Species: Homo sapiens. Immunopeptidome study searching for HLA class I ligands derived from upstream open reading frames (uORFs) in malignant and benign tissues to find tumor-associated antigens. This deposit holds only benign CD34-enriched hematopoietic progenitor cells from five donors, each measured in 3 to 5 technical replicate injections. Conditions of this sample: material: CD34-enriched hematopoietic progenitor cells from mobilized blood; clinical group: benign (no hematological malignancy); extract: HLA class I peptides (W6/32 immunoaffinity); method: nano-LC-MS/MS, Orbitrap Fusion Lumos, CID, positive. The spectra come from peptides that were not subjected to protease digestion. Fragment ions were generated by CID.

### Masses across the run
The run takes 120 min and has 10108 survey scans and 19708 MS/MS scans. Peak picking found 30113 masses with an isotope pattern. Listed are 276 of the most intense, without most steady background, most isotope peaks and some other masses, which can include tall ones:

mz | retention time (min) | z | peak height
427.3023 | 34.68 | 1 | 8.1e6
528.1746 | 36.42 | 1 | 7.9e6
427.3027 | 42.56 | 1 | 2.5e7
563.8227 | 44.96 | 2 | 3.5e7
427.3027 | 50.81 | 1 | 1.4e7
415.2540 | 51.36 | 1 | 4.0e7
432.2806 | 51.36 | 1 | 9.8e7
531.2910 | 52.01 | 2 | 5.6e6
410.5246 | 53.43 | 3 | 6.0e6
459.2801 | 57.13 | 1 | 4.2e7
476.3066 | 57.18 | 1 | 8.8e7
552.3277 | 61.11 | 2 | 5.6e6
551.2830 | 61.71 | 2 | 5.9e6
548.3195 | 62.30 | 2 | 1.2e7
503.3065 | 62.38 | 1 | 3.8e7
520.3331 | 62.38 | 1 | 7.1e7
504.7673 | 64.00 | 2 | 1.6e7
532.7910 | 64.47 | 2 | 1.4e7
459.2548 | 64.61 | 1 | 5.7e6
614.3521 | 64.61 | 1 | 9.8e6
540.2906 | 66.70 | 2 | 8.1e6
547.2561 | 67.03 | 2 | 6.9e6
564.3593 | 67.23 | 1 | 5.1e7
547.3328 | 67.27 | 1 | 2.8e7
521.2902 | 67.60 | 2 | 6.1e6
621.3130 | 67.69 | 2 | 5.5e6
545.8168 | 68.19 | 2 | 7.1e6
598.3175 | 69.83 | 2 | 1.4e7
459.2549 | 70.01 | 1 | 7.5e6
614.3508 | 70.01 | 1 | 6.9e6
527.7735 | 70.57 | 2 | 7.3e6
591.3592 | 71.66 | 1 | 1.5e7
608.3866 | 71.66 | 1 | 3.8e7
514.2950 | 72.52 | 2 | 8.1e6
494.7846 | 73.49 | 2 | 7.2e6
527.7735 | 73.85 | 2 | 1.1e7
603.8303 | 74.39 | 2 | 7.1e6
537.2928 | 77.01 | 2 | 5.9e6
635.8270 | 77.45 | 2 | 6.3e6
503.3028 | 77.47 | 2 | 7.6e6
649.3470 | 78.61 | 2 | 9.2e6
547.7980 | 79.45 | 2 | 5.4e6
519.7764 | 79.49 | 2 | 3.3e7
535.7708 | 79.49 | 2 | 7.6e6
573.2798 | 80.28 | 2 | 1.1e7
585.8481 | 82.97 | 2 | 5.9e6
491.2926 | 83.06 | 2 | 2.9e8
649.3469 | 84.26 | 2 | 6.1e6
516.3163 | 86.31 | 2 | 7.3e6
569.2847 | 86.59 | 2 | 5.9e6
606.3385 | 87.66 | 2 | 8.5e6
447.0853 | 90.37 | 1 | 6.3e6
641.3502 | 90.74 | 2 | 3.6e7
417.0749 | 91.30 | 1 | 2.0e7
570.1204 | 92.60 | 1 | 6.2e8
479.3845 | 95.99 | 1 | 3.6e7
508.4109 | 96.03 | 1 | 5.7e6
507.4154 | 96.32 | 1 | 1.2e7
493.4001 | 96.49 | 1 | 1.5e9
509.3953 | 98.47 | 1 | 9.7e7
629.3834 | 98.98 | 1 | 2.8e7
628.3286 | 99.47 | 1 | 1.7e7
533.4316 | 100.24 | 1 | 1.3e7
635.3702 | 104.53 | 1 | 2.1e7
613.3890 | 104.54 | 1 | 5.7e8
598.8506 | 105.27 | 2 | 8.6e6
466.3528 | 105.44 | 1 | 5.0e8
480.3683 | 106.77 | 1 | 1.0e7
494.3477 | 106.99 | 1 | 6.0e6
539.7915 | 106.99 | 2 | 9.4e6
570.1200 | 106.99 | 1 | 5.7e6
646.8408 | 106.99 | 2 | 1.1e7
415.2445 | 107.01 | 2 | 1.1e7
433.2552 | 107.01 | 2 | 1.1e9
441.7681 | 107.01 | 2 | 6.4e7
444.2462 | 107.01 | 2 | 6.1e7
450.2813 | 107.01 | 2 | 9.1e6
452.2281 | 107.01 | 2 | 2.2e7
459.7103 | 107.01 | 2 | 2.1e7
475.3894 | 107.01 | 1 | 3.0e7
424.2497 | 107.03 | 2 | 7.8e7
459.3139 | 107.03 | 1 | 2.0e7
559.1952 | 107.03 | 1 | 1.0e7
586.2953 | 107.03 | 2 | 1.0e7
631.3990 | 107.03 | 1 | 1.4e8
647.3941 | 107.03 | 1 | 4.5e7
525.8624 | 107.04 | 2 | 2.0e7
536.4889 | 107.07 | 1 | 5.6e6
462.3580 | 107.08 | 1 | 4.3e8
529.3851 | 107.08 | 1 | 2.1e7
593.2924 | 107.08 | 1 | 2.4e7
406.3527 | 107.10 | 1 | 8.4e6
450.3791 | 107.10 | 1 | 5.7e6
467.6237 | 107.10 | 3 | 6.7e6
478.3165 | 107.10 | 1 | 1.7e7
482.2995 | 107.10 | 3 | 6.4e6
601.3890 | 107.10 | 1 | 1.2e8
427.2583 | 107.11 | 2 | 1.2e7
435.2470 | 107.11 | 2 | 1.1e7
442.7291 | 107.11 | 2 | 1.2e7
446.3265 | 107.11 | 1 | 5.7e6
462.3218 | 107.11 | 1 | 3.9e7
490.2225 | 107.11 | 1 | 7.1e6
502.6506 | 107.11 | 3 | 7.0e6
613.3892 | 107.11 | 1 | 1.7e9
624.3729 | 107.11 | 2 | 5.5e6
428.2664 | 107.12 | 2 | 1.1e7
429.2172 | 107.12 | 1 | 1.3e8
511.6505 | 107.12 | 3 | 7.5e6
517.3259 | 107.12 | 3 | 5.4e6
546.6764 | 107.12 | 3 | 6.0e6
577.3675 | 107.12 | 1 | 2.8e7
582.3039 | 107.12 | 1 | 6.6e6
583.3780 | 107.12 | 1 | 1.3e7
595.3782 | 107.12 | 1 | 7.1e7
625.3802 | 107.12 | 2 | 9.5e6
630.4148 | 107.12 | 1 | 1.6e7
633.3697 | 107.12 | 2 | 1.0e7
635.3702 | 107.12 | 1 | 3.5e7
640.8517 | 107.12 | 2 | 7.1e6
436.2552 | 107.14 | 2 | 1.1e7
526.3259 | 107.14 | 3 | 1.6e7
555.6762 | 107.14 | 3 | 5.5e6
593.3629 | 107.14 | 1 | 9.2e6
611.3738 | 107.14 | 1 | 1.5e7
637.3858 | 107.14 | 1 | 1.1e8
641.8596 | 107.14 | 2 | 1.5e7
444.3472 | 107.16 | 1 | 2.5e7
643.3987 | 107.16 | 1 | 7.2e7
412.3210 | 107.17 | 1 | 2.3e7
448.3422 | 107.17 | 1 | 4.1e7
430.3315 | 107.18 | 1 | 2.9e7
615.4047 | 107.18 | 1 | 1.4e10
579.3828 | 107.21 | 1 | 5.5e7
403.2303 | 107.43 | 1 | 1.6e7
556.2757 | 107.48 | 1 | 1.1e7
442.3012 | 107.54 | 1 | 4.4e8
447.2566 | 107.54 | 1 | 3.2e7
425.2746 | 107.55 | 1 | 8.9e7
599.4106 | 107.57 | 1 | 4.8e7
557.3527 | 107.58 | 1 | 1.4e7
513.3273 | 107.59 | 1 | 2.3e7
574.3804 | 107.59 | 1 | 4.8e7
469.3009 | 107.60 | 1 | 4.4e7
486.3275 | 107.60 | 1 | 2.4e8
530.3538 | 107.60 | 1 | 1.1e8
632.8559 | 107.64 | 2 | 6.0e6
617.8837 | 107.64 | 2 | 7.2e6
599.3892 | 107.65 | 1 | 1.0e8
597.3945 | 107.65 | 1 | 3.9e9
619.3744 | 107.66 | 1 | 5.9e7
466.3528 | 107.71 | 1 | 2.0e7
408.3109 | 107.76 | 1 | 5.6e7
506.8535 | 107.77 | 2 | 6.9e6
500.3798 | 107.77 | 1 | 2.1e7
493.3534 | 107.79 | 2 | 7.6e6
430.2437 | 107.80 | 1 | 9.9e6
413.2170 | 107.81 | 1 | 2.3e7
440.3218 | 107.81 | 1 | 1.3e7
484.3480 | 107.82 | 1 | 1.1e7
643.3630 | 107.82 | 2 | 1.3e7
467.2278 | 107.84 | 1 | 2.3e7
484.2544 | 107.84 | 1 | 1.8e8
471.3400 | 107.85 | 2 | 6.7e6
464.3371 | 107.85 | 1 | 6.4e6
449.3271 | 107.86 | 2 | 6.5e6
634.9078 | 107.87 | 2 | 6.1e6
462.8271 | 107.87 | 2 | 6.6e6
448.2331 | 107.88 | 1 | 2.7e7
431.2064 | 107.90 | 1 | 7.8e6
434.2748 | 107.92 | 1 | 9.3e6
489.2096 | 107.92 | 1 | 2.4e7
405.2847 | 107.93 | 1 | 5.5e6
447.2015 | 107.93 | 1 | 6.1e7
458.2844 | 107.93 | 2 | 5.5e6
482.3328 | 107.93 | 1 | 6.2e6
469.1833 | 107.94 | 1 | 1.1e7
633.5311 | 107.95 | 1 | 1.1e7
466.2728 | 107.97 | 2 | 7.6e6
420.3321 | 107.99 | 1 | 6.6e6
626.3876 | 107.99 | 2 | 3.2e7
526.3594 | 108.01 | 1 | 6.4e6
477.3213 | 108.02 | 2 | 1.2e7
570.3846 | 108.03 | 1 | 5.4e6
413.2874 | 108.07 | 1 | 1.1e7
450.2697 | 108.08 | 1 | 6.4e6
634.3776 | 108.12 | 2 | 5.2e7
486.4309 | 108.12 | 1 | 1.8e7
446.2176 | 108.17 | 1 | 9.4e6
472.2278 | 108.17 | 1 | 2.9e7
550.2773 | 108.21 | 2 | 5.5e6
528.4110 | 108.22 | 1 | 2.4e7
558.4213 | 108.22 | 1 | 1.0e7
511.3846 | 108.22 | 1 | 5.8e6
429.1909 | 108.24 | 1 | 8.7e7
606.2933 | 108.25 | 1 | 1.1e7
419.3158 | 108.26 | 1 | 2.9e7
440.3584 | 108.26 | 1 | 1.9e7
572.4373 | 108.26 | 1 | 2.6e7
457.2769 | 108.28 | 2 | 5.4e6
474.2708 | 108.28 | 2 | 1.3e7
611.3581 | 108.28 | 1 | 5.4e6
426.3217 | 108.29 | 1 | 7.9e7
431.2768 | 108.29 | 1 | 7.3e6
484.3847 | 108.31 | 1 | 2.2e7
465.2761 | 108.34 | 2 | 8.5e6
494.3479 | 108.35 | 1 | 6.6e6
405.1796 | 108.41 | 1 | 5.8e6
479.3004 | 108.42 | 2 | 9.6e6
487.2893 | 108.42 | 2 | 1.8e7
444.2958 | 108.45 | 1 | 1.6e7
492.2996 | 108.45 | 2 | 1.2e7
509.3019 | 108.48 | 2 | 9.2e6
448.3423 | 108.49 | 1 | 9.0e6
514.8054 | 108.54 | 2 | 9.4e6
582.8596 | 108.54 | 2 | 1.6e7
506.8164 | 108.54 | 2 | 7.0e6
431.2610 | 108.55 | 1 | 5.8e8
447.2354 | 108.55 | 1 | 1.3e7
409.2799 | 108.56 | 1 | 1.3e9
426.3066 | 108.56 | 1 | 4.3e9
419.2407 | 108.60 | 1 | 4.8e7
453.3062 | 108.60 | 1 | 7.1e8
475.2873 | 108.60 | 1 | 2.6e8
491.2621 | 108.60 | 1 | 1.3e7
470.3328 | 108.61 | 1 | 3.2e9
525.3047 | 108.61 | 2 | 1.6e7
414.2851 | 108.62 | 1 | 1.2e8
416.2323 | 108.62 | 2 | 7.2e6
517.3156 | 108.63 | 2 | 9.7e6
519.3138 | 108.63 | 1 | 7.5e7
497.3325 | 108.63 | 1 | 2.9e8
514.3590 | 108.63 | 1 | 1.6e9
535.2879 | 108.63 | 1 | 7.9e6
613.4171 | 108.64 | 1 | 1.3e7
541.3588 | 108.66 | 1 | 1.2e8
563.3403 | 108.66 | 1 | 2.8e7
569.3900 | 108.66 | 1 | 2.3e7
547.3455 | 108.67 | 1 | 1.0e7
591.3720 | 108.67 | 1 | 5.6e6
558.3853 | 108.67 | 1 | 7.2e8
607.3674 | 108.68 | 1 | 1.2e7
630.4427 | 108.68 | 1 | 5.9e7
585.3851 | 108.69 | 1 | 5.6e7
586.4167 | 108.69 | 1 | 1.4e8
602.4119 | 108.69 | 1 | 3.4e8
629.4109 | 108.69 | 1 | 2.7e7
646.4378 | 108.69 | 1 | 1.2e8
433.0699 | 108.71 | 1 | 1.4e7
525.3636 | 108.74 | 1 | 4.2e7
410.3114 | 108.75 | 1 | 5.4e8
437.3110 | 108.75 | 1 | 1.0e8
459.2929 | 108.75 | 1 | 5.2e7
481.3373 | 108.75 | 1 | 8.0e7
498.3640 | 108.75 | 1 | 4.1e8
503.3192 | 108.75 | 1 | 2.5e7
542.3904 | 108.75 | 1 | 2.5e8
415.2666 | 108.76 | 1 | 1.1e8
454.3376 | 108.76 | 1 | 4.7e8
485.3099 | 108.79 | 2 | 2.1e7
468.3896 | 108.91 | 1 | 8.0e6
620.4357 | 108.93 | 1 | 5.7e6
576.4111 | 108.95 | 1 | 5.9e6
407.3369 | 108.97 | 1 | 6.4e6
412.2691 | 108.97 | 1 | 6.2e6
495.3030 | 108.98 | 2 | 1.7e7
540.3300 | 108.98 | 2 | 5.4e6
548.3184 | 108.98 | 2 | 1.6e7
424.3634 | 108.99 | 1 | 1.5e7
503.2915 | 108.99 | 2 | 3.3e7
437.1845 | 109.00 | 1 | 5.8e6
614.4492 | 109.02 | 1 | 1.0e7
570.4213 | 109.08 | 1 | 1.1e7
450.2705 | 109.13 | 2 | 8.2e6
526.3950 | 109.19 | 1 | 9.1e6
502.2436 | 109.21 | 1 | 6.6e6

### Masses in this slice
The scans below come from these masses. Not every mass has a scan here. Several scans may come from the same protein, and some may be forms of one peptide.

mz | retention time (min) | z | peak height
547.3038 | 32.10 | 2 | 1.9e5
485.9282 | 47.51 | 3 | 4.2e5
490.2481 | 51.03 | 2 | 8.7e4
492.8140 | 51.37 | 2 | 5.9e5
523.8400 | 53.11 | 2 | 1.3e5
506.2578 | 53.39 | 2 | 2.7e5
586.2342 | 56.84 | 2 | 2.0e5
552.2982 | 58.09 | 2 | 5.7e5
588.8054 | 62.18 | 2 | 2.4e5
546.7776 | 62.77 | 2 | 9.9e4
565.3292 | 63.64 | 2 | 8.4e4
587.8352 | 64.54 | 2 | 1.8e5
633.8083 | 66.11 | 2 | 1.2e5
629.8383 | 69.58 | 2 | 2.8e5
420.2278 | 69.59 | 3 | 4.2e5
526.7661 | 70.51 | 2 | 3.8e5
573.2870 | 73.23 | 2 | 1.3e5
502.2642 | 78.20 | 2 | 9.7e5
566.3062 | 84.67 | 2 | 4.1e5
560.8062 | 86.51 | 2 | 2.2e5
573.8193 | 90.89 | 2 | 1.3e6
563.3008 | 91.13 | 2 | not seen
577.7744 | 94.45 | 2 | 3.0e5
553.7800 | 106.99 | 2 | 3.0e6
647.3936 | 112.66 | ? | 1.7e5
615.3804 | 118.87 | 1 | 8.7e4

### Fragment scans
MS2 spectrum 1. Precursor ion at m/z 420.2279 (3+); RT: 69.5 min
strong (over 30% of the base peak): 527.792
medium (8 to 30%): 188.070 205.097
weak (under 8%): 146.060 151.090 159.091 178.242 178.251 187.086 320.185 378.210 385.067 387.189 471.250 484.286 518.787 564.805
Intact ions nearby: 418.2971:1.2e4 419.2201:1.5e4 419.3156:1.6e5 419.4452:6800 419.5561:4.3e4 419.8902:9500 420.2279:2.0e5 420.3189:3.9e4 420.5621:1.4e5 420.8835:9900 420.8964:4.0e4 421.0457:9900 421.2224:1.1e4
Peptide candidates:
- RLVDDRWLW | 98%
Source protein: F-box/LRR-repeat protein 12 (FBXL12, Q9NXK8)
Peak labels: 159.09 (W immonium); 187.09 (y1-18); 205.10 (y1); 378.21 (b6^2); 471.25 (b7^2); 484.29 (b4); 518.79 (b8-18^2); 527.79 (b8^2)

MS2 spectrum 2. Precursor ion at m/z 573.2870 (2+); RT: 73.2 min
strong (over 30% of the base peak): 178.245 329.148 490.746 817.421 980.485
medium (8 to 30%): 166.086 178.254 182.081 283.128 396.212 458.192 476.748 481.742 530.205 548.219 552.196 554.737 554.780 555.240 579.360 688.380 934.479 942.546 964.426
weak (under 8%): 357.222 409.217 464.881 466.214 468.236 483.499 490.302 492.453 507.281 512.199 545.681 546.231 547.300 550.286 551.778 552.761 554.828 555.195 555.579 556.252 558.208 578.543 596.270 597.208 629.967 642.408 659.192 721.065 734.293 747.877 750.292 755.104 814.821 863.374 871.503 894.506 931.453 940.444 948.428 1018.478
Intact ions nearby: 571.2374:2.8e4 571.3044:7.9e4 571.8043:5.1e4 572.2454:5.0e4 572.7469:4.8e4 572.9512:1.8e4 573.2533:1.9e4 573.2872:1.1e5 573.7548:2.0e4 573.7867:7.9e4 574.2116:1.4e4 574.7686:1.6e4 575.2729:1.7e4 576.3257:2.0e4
Peptide candidates:
- RTVSMLEYF | 98%
Source protein: Fatty acyl-CoA reductase 2 (FAR2, Q96K12)
Peak labels: 166.09 (y1); 329.15 (y2); 357.22 (b3); 409.22 (b7^2); 458.19 (y3); 481.74 (b8-18^2); 490.75 (b8^2); 688.38 (b6); 817.42 (b7); 980.49 (b8)

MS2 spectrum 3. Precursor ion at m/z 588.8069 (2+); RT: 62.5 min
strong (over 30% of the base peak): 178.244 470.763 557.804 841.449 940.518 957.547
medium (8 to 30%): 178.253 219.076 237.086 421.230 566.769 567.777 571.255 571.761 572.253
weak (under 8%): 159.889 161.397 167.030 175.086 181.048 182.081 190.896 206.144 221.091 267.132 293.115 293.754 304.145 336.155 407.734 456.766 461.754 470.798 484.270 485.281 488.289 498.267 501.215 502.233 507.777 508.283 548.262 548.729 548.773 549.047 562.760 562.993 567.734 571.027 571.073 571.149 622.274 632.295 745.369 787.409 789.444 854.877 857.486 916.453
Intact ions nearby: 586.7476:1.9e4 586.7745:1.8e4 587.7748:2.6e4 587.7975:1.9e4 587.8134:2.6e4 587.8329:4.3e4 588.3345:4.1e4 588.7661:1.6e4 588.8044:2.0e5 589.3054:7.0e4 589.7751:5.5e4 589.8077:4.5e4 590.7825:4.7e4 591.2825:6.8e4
Peptide candidates: unassigned

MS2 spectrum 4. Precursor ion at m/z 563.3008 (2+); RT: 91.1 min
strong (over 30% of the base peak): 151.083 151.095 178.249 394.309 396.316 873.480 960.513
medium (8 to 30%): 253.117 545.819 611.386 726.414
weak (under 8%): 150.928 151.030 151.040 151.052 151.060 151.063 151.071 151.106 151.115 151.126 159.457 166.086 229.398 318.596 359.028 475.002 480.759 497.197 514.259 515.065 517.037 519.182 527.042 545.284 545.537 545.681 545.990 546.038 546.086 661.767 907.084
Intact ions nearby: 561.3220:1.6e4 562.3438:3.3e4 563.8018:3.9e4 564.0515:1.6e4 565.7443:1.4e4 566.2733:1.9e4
Peptide candidates:
- RLIDLDFSF | 99%
Source protein: Cytoplasmic dynein 2 intermediate chain 1 (DYNC2I1, Q8WVS4)
Peak labels: 166.09 (y1); 253.12 (y2); 480.76 (b8^2); 497.20 (y4-18); 611.39 (b5); 726.41 (b6); 873.48 (b7); 960.51 (b8)

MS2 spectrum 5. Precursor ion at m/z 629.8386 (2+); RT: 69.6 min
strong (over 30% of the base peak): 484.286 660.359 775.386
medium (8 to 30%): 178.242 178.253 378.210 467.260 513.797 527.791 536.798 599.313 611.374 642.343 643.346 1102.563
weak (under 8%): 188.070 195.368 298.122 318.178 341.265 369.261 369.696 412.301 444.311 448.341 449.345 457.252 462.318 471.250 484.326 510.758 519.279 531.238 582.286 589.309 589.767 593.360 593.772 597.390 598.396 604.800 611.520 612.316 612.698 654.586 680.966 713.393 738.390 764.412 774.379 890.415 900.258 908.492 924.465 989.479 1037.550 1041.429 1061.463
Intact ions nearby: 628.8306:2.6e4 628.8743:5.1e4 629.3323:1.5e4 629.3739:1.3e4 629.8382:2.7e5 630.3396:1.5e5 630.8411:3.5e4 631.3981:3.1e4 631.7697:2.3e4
The same neutral mass as scan 1, in a different charge state and at about the same time. Recurring here: scan 1's b4, b6^2, b7^2 and b8^2.
Peptide candidates:
- RLVDDRWLW | 99%
Source protein: F-box/LRR-repeat protein 12 (FBXL12, Q9NXK8)
Peak labels: 318.18 (y2); 341.27 (a3); 369.26 (b3); 369.70 (b6-17^2); 378.21 (b6^2); 467.26 (b4-17); 471.25 (b7^2); 484.29 (b4); 519.28 (b8-17^2); 527.79 (b8^2); 582.29 (b5-17); 599.31 (b5); 660.36 (y4); 738.39 (b6-17); 775.39 (y5); 890.42 (y6); 924.47 (b7-17); 989.48 (y7); 1037.55 (b8-17); 1102.56 (y8)

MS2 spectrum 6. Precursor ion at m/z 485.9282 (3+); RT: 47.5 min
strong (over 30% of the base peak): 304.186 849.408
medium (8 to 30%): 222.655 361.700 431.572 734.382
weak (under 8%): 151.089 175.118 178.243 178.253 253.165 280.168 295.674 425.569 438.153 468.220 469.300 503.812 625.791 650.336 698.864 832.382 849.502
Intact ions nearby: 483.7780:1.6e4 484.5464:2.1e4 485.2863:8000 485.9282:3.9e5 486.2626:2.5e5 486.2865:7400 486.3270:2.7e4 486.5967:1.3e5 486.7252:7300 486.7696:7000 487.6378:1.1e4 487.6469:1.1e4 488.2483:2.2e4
Peptide candidates:
- RVYSLDDIRRY | 90%
Source protein: DNA replication licensing factor MCM6 (MCM6, Q14566)
Peak labels: 295.67 (y4-17^2); 304.19 (y4^2); 361.70 (y5^2); 650.34 (y10^2); 734.38 (b6); 832.38 (b7-17); 849.41 (b7)

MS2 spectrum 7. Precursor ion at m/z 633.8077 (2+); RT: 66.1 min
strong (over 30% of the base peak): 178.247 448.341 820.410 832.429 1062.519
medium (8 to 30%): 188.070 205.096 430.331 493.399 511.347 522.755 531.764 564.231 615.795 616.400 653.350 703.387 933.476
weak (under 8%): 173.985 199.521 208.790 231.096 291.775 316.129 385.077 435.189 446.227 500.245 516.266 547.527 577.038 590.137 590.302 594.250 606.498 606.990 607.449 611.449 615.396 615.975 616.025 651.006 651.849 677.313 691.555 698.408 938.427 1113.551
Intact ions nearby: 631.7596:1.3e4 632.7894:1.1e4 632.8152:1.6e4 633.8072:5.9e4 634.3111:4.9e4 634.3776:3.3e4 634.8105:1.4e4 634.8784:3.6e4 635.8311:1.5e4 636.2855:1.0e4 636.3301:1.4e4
Peptide candidates:
- ATRFNLETEW | 99%
Source protein: Dynamin-like GTPase OPA1, mitochondrial (OPA1, O60313)
Peak labels: 205.10 (y1); 316.13 (y2-18); 435.19 (y3); 522.76 (b9-18^2); 531.76 (b9^2); 564.23 (y4); 590.30 (b5); 677.31 (y5); 703.39 (b6); 832.43 (b7); 933.48 (b8); 938.43 (y7); 1062.52 (b9)

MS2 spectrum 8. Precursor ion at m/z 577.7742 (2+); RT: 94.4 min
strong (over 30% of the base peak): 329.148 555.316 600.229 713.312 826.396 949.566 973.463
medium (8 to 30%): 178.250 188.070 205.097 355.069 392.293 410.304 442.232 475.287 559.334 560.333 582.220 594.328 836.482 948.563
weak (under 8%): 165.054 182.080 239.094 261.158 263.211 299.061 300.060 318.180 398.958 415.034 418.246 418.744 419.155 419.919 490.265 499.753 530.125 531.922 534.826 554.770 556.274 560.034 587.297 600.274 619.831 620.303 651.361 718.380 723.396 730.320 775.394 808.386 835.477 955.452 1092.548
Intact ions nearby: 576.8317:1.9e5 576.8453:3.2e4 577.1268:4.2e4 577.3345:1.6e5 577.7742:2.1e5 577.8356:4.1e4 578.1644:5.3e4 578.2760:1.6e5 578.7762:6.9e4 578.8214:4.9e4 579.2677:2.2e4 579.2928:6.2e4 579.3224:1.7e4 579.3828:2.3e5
Peptide candidates:
- YSEGYLLFY | 99%
Source protein: Ubiquitin carboxyl-terminal hydrolase 51 (USP51, Q70EK9)
Peak labels: 182.08 (y1); 261.16 (LF internal); 329.15 (y2); 419.16 (b4-18); 442.23 (y3); 555.32 (y4); 582.22 (b5-18); 600.23 (b5); 713.31 (b6); 718.38 (y5); 775.39 (y6); 808.39 (b7-18); 826.40 (b7); 955.45 (b8-18); 973.46 (b8)
Probably mixed in: RVFGVYLLW (2+), giving 205.10 (y1); 318.18 (y2); 559.33 (b5); 594.33 (y4); 835.48 (b7); 948.56 (b8)

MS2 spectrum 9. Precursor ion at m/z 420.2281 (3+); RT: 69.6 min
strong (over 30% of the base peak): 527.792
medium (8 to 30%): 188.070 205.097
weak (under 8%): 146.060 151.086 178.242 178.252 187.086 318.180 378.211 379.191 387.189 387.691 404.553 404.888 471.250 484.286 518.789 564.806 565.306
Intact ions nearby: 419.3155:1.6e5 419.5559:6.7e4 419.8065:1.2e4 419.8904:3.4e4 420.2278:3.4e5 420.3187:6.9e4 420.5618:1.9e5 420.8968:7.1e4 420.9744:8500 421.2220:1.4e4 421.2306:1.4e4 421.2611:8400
Same neutral mass as scan 5, at another charge and at about the same time. Recurring here: scan 5's b4, b6^2, b7^2, b8^2 and y2.
Peptide candidates:
- RLVDDRWLW | 99%
Source protein: F-box/LRR-repeat protein 12 (FBXL12, Q9NXK8)
Peak labels: 187.09 (y1-18); 205.10 (y1); 318.18 (y2); 378.21 (b6^2); 379.19 (y5-18^2); 471.25 (b7^2); 484.29 (b4); 518.79 (b8-18^2); 527.79 (b8^2)

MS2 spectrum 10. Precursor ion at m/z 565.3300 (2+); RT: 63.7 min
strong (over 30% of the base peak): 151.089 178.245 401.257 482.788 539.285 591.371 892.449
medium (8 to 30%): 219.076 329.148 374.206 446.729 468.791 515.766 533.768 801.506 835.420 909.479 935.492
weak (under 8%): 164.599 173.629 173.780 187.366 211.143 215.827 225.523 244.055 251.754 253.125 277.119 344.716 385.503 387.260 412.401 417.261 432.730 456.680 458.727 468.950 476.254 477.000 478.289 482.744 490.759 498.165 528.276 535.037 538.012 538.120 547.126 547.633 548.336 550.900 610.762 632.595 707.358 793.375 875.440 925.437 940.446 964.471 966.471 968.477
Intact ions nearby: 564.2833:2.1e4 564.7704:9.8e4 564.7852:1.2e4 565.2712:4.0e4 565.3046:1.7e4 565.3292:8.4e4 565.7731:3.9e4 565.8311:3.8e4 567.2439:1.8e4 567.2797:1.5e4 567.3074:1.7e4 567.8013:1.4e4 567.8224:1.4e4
Peptide candidates:
- RIAHIPLYF | 99%
Source protein: Aladin (AAAS, Q9NRG9)
Peak labels: 211.14 (IP internal); 329.15 (y2); 344.72 (b6^2); 374.21 (PLY internal); 401.26 (b7^2); 478.29 (b4); 482.79 (b8^2); 539.29 (y4); 591.37 (b5); 801.51 (b7)

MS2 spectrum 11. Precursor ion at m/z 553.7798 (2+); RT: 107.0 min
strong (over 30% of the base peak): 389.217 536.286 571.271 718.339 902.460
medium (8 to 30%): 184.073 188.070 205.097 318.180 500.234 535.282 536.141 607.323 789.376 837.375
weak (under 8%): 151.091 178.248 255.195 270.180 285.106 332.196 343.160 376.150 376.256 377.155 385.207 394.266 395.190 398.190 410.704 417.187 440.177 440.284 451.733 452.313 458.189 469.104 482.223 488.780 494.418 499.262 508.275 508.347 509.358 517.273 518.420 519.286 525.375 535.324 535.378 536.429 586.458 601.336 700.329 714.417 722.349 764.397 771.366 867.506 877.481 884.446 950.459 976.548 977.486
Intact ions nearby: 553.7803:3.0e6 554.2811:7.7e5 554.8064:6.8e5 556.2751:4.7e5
Peptide candidates:
- GVIDDAFALW | 99%
Source protein: Protein virilizer homolog (VIRMA, Q69YN4)
Peak labels: 205.10 (y1); 270.18 (b3); 318.18 (y2); 332.20 (FAL internal); 385.21 (b4); 389.22 (y3); 482.22 (b5-18); 500.23 (b5); 536.29 (y4); 571.27 (b6); 607.32 (y5); 700.33 (b7-18); 718.34 (b7); 722.35 (y6); 771.37 (b8-18); 789.38 (b8); 837.38 (y7); 884.45 (b9-18); 902.46 (b9); 950.46 (y8)

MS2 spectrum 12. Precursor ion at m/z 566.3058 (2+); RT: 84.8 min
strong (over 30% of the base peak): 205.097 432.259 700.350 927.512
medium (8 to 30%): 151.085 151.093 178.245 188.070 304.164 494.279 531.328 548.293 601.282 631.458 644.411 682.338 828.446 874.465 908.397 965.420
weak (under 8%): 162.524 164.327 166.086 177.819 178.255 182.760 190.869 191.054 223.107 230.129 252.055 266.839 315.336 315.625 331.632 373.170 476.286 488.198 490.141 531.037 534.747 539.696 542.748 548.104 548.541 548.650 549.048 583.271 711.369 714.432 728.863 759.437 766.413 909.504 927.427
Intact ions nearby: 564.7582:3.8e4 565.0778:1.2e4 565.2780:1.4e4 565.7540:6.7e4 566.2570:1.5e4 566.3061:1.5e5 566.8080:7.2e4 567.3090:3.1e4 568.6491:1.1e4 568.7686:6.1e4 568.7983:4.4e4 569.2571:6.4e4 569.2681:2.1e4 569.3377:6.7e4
Peptide candidates:
- GSLDDLVKVW | 99%
Source protein: Superkiller complex protein 8 (SKIC8, Q9GZS3)
Peak labels: 205.10 (y1); 304.16 (y2); 373.17 (b4); 432.26 (y3); 488.20 (b5); 494.28 (y8^2); 531.33 (y4); 583.27 (b6-18); 601.28 (b6); 644.41 (y5); 682.34 (b7-18); 700.35 (b7); 759.44 (y6); 828.45 (b8); 874.47 (y7); 909.50 (b9-18); 927.51 (b9)

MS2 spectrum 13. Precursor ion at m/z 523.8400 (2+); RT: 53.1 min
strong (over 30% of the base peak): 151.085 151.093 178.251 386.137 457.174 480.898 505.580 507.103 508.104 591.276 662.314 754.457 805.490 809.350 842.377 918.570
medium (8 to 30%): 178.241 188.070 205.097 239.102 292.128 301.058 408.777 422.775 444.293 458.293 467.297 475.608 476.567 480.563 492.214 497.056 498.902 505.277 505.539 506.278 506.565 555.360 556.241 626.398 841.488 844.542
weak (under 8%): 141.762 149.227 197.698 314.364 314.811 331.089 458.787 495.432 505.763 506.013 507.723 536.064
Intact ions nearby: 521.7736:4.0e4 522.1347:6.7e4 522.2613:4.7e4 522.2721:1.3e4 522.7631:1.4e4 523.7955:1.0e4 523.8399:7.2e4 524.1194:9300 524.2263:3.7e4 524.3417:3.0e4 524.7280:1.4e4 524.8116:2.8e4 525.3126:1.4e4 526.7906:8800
Peptide candidates:
- KIALRYVAL | 98%
Source protein: Coatomer subunit beta (COPB1, P53618)
Peak labels: 422.78 (b7^2); 458.29 (b8^2); 805.49 (y7); 844.54 (b7); 918.57 (y8)
Probably mixed in: FSEQVAM(+15.99)GY (2+), giving 239.10 (y2); 386.14 (y3); 457.17 (y4); 556.24 (y5); 591.28 (b5); 662.31 (b6); 809.35 (b7)

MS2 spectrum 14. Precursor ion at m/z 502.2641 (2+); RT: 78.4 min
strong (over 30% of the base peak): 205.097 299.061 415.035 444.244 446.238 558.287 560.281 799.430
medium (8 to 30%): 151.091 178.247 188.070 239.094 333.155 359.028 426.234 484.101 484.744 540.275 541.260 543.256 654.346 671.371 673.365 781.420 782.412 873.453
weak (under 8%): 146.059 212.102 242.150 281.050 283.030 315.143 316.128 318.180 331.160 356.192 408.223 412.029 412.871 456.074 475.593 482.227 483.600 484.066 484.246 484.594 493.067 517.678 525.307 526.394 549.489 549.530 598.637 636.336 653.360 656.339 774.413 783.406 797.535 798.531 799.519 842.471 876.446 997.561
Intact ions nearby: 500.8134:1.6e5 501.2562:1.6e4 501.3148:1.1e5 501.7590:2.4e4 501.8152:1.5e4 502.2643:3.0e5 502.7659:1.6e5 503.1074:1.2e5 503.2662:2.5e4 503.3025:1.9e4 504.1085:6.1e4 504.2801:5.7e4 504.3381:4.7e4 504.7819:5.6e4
Peptide candidates:
- GTATLNIQW | 99%
Source protein: Integrin alpha-6 (ITGA6, P23229)
Peak labels: 205.10 (y1); 212.10 (b3-18); 242.15 (IQ internal); 315.14 (y2-18); 316.13 (y2-17); 331.16 (b4); 333.16 (y2); 356.19 (NIQ internal); 426.23 (b5-18); 444.24 (b5); 446.24 (y3); 540.28 (b6-18); 541.26 (b6-17); 543.26 (y4-17); 558.29 (b6); 560.28 (y4); 653.36 (b7-18); 654.35 (b7-17); 656.34 (y5-17); 671.37 (b7); 673.37 (y5); 774.41 (y6); 781.42 (b8-18); 799.43 (b8)

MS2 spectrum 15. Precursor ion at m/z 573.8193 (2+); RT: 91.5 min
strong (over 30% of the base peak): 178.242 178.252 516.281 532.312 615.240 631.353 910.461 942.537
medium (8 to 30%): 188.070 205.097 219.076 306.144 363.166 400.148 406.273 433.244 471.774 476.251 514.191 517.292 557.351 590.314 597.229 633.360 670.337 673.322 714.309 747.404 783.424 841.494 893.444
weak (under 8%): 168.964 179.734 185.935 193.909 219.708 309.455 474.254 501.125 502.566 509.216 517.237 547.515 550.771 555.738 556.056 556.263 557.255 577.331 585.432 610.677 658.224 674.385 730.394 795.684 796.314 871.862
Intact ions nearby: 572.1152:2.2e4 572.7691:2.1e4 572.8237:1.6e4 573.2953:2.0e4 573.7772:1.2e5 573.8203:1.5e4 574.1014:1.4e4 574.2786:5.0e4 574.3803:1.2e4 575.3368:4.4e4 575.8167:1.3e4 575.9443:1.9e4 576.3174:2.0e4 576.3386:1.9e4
Peptide candidates:
- RVFDLPLTW | 90%
Source protein: Mitoguardin 1 (MIGA1, Q8NAN2)
Peak labels: 205.10 (y1); 306.14 (y2); 471.77 (b8^2); 516.28 (y4); 631.35 (b5); 841.49 (b7); 942.54 (b8)
Probably mixed in: TSAPEALLASW (2+), giving 363.17 (y3); 476.25 (y4); 557.26 (b6); 670.34 (b7); 783.42 (b8)

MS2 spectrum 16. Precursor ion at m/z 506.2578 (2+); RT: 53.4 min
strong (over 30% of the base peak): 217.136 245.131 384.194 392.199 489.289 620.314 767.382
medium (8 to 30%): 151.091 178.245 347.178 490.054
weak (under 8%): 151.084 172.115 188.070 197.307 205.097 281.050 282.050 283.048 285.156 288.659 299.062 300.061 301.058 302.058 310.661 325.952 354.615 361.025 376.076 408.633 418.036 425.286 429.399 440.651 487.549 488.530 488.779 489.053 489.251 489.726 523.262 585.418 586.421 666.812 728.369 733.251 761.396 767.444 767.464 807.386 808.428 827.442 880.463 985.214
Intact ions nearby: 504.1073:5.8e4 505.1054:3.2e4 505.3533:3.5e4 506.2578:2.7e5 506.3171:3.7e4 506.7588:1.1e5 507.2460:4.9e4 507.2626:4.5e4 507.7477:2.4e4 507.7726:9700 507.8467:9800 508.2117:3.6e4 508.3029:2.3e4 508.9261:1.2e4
Peptide candidates:
- MIFPGRAGY | 99%
Source protein: Zinc finger protein 646 (ZNF646, O15015)
Peak labels: 217.14 (a2); 245.13 (b2); 310.66 (y6^2); 384.19 (y7^2); 392.20 (b3); 489.25 (b4); 523.26 (y5); 620.31 (y6); 767.38 (y7); 880.46 (y8)

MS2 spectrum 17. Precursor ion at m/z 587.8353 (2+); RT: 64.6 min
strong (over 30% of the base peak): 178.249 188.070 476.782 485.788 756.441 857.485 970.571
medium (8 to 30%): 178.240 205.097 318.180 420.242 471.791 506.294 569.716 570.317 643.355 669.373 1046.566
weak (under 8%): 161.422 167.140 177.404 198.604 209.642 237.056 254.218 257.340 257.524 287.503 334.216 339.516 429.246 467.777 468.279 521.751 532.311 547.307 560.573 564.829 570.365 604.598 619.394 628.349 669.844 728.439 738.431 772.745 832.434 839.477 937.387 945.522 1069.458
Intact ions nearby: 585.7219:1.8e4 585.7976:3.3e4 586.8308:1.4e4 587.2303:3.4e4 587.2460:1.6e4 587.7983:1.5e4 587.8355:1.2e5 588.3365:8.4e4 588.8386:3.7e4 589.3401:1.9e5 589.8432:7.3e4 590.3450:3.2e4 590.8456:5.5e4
Peptide candidates:
- KTLYHITLW | 99%
Source protein: Ergosterol biosynthetic protein 28 homolog (ERG28, Q9UKR5)
Peak labels: 205.10 (y1); 318.18 (y2); 420.24 (b7-18^2); 429.25 (b7^2); 476.78 (b8-18^2); 485.79 (b8^2); 506.29 (b4); 532.31 (y4); 643.36 (b5); 669.37 (y5); 728.44 (a6); 738.43 (b6-18); 756.44 (b6); 832.43 (y6); 839.48 (b7-18); 857.49 (b7); 945.52 (y7); 970.57 (b8); 1046.57 (y8)

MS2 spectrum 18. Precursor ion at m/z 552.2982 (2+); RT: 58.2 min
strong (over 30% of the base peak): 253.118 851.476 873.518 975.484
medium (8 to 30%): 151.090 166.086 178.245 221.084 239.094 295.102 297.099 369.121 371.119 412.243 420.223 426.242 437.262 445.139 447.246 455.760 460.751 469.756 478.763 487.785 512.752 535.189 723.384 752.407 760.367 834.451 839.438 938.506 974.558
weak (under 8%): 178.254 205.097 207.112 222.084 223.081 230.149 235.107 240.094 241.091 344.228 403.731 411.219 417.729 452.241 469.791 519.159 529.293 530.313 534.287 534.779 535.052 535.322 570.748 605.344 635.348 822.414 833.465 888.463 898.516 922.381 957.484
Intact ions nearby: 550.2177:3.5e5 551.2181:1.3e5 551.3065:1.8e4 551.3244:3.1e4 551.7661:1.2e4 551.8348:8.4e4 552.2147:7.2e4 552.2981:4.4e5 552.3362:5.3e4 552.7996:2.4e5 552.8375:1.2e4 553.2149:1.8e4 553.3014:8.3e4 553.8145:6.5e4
Peptide candidates:
- KSKGFGFVSF | 99%
Source protein: Polyadenylate-binding protein 1 (PABPC1, P11940) (or a close relative)
Peak labels: 166.09 (y1); 205.10 (GF internal); 235.11 (y2-18); 253.12 (y2); 344.23 (b3); 417.73 (b8-17^2); 420.22 (SKGF internal); 426.24 (b8^2); 460.75 (b9-18^2); 469.76 (b9^2); 605.34 (b6); 752.41 (b7); 760.37 (y7); 833.47 (b8-18); 834.45 (b8-17); 851.48 (b8); 888.46 (y8); 938.51 (b9); 957.48 (y9-18); 975.48 (y9)

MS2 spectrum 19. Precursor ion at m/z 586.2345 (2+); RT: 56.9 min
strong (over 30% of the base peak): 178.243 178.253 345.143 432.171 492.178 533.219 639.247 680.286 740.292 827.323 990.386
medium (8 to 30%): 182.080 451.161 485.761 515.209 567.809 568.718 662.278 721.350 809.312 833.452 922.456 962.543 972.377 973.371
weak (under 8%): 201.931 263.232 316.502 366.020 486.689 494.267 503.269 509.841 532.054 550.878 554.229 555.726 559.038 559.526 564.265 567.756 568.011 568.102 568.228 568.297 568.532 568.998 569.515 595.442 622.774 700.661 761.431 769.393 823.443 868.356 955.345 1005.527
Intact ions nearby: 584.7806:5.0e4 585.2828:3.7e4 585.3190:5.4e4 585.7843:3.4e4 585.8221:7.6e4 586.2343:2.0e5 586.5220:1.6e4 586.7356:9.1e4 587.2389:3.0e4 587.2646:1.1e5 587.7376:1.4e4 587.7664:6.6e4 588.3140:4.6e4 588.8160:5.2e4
Peptide candidates:
- SSEQTFM(+15.99)YY | 99%
Source protein: Ornithine decarboxylase (ODC1, P11926)
Peak labels: 182.08 (y1); 345.14 (y2); 432.17 (b4); 492.18 (y3); 515.21 (b5-18); 533.22 (b5); 554.23 (precursor-64^2); 639.25 (y4); 662.28 (b6-18); 680.29 (b6); 740.29 (y5); 809.31 (b7-18); 827.32 (b7); 868.36 (y6); 972.38 (b8-18); 990.39 (b8)

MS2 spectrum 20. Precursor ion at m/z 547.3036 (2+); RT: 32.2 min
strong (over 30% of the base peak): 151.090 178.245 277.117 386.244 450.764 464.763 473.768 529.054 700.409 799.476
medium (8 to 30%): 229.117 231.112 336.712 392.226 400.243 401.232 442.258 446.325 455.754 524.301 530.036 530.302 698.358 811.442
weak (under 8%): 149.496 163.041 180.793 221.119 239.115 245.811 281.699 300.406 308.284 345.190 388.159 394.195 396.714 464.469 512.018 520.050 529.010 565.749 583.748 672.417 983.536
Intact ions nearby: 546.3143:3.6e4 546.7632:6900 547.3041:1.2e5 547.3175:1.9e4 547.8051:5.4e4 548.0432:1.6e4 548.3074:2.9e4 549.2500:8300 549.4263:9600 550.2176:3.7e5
Peptide candidates:
- RSTGKGIVEF | 99%
Source protein: Splicing factor, proline- and glutamine-rich (SFPQ, P23246)
Peak labels: 277.12 (y2-18); 345.19 (b3); 394.20 (y3); 400.24 (b8^2); 455.75 (b9-18^2); 464.76 (b9^2); 530.30 (b5); 672.42 (a7); 700.41 (b7); 799.48 (b8)

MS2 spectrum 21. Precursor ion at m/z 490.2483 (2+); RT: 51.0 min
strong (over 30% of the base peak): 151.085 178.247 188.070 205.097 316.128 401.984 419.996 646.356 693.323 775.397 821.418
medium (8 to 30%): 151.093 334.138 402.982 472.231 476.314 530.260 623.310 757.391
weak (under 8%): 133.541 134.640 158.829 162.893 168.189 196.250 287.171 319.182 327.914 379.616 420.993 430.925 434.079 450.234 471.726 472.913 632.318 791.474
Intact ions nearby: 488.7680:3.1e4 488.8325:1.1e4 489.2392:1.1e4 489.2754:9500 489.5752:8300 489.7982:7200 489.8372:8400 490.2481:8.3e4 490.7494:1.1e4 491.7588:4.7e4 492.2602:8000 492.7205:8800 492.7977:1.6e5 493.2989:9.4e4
Peptide candidates:
- GTKYPVEW | 99%
Source protein: Zinc finger C2HC domain-containing protein 1A (ZC2HC1A, Q96GY0)
Peak labels: 205.10 (y1); 287.17 (b3); 316.13 (y2-18); 334.14 (y2); 450.23 (b4); 530.26 (y4); 646.36 (b6); 693.32 (y5); 757.39 (b7-18); 775.40 (b7); 821.42 (y6)

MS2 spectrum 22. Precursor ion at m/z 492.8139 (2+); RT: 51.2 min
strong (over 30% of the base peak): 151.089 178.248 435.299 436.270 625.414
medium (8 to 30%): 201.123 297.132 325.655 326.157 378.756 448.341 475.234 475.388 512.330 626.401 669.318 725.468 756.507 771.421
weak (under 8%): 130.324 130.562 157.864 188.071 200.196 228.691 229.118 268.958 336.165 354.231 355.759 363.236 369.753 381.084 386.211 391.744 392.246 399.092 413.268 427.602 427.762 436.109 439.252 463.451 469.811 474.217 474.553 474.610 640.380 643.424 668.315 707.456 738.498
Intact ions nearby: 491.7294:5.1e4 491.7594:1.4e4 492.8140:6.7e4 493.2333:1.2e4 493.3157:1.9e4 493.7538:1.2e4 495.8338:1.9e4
Peptide candidates:
- DLLRKVGAL | 99%
Source protein: Nuclear distribution protein nudE homolog 1 (NDE1, Q9NXR1) (or a close relative)
Peak labels: 201.12 (a2); 229.12 (b2); 354.23 (b6-18^2); 363.24 (b6^2); 378.76 (y7^2); 391.74 (b7^2); 435.30 (y8^2); 626.40 (b5); 643.42 (y6); 707.46 (b6-18); 725.47 (b6); 756.51 (y7)

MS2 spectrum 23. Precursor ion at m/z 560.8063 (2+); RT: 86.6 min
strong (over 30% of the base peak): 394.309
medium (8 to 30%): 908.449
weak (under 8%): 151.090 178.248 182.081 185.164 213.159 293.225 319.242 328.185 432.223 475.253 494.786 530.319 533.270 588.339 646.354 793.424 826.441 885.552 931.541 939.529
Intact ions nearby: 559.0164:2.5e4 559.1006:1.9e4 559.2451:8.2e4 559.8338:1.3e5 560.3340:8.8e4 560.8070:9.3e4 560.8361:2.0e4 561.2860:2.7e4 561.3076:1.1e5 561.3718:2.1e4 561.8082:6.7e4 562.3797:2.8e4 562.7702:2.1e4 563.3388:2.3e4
Peptide candidates:
- VLDFITHLY | 99%
Source protein: Bifunctional coenzyme A synthase (COASY, Q13057)
Peak labels: 182.08 (y1); 185.16 (a2); 213.16 (b2); 328.19 (b3); 432.22 (y3); 475.25 (b4); 533.27 (y4); 588.34 (b5); 646.35 (y5); 793.42 (y6); 826.44 (b7); 908.45 (y7); 939.53 (b8)

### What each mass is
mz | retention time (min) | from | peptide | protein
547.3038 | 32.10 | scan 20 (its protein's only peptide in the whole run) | RSTGKGIVEF | SFPQ (rests on one peptide)
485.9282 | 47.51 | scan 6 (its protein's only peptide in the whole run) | RVYSLDDIRRY | MCM6 (rests on one peptide)
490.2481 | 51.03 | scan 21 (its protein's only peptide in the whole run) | GTKYPVEW | ZC2HC1A (rests on one peptide)
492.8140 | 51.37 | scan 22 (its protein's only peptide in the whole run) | DLLRKVGAL | NDE1 (or a close relative) (rests on one peptide)
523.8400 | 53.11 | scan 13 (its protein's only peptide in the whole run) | KIALRYVAL | COPB1 (rests on one peptide)
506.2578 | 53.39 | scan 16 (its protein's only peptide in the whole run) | MIFPGRAGY | ZNF646 (rests on one peptide)
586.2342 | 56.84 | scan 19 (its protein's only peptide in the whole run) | SSEQTFM(+15.99)YY | ODC1 (rests on one peptide)
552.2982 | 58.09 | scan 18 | KSKGFGFVSF | PABPC1 (or a close relative)
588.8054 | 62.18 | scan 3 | not assigned | -
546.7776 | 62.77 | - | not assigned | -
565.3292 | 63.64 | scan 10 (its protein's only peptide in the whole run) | RIAHIPLYF | AAAS (rests on one peptide)
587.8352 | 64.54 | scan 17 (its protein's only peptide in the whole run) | KTLYHITLW | ERG28 (rests on one peptide)
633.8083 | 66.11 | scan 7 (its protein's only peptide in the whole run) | ATRFNLETEW | OPA1 (rests on one peptide)
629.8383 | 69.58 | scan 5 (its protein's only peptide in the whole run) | RLVDDRWLW | FBXL12 (rests on one peptide)
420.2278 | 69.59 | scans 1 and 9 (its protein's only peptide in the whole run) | RLVDDRWLW | FBXL12 (rests on one peptide)
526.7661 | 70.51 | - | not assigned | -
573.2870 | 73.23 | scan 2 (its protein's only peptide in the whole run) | RTVSMLEYF | FAR2 (rests on one peptide)
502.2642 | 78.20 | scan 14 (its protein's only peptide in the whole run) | GTATLNIQW | ITGA6 (rests on one peptide)
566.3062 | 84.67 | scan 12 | GSLDDLVKVW | SKIC8
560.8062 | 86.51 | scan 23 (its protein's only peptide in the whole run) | VLDFITHLY | COASY (rests on one peptide)
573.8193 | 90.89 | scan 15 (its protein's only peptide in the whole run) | RVFDLPLTW | MIGA1 (rests on one peptide)
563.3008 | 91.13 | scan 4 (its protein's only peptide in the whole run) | RLIDLDFSF | DYNC2I1 (rests on one peptide)
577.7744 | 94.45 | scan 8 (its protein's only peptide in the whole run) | YSEGYLLFY | USP51 (rests on one peptide)
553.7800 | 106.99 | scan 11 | GVIDDAFALW | VIRMA
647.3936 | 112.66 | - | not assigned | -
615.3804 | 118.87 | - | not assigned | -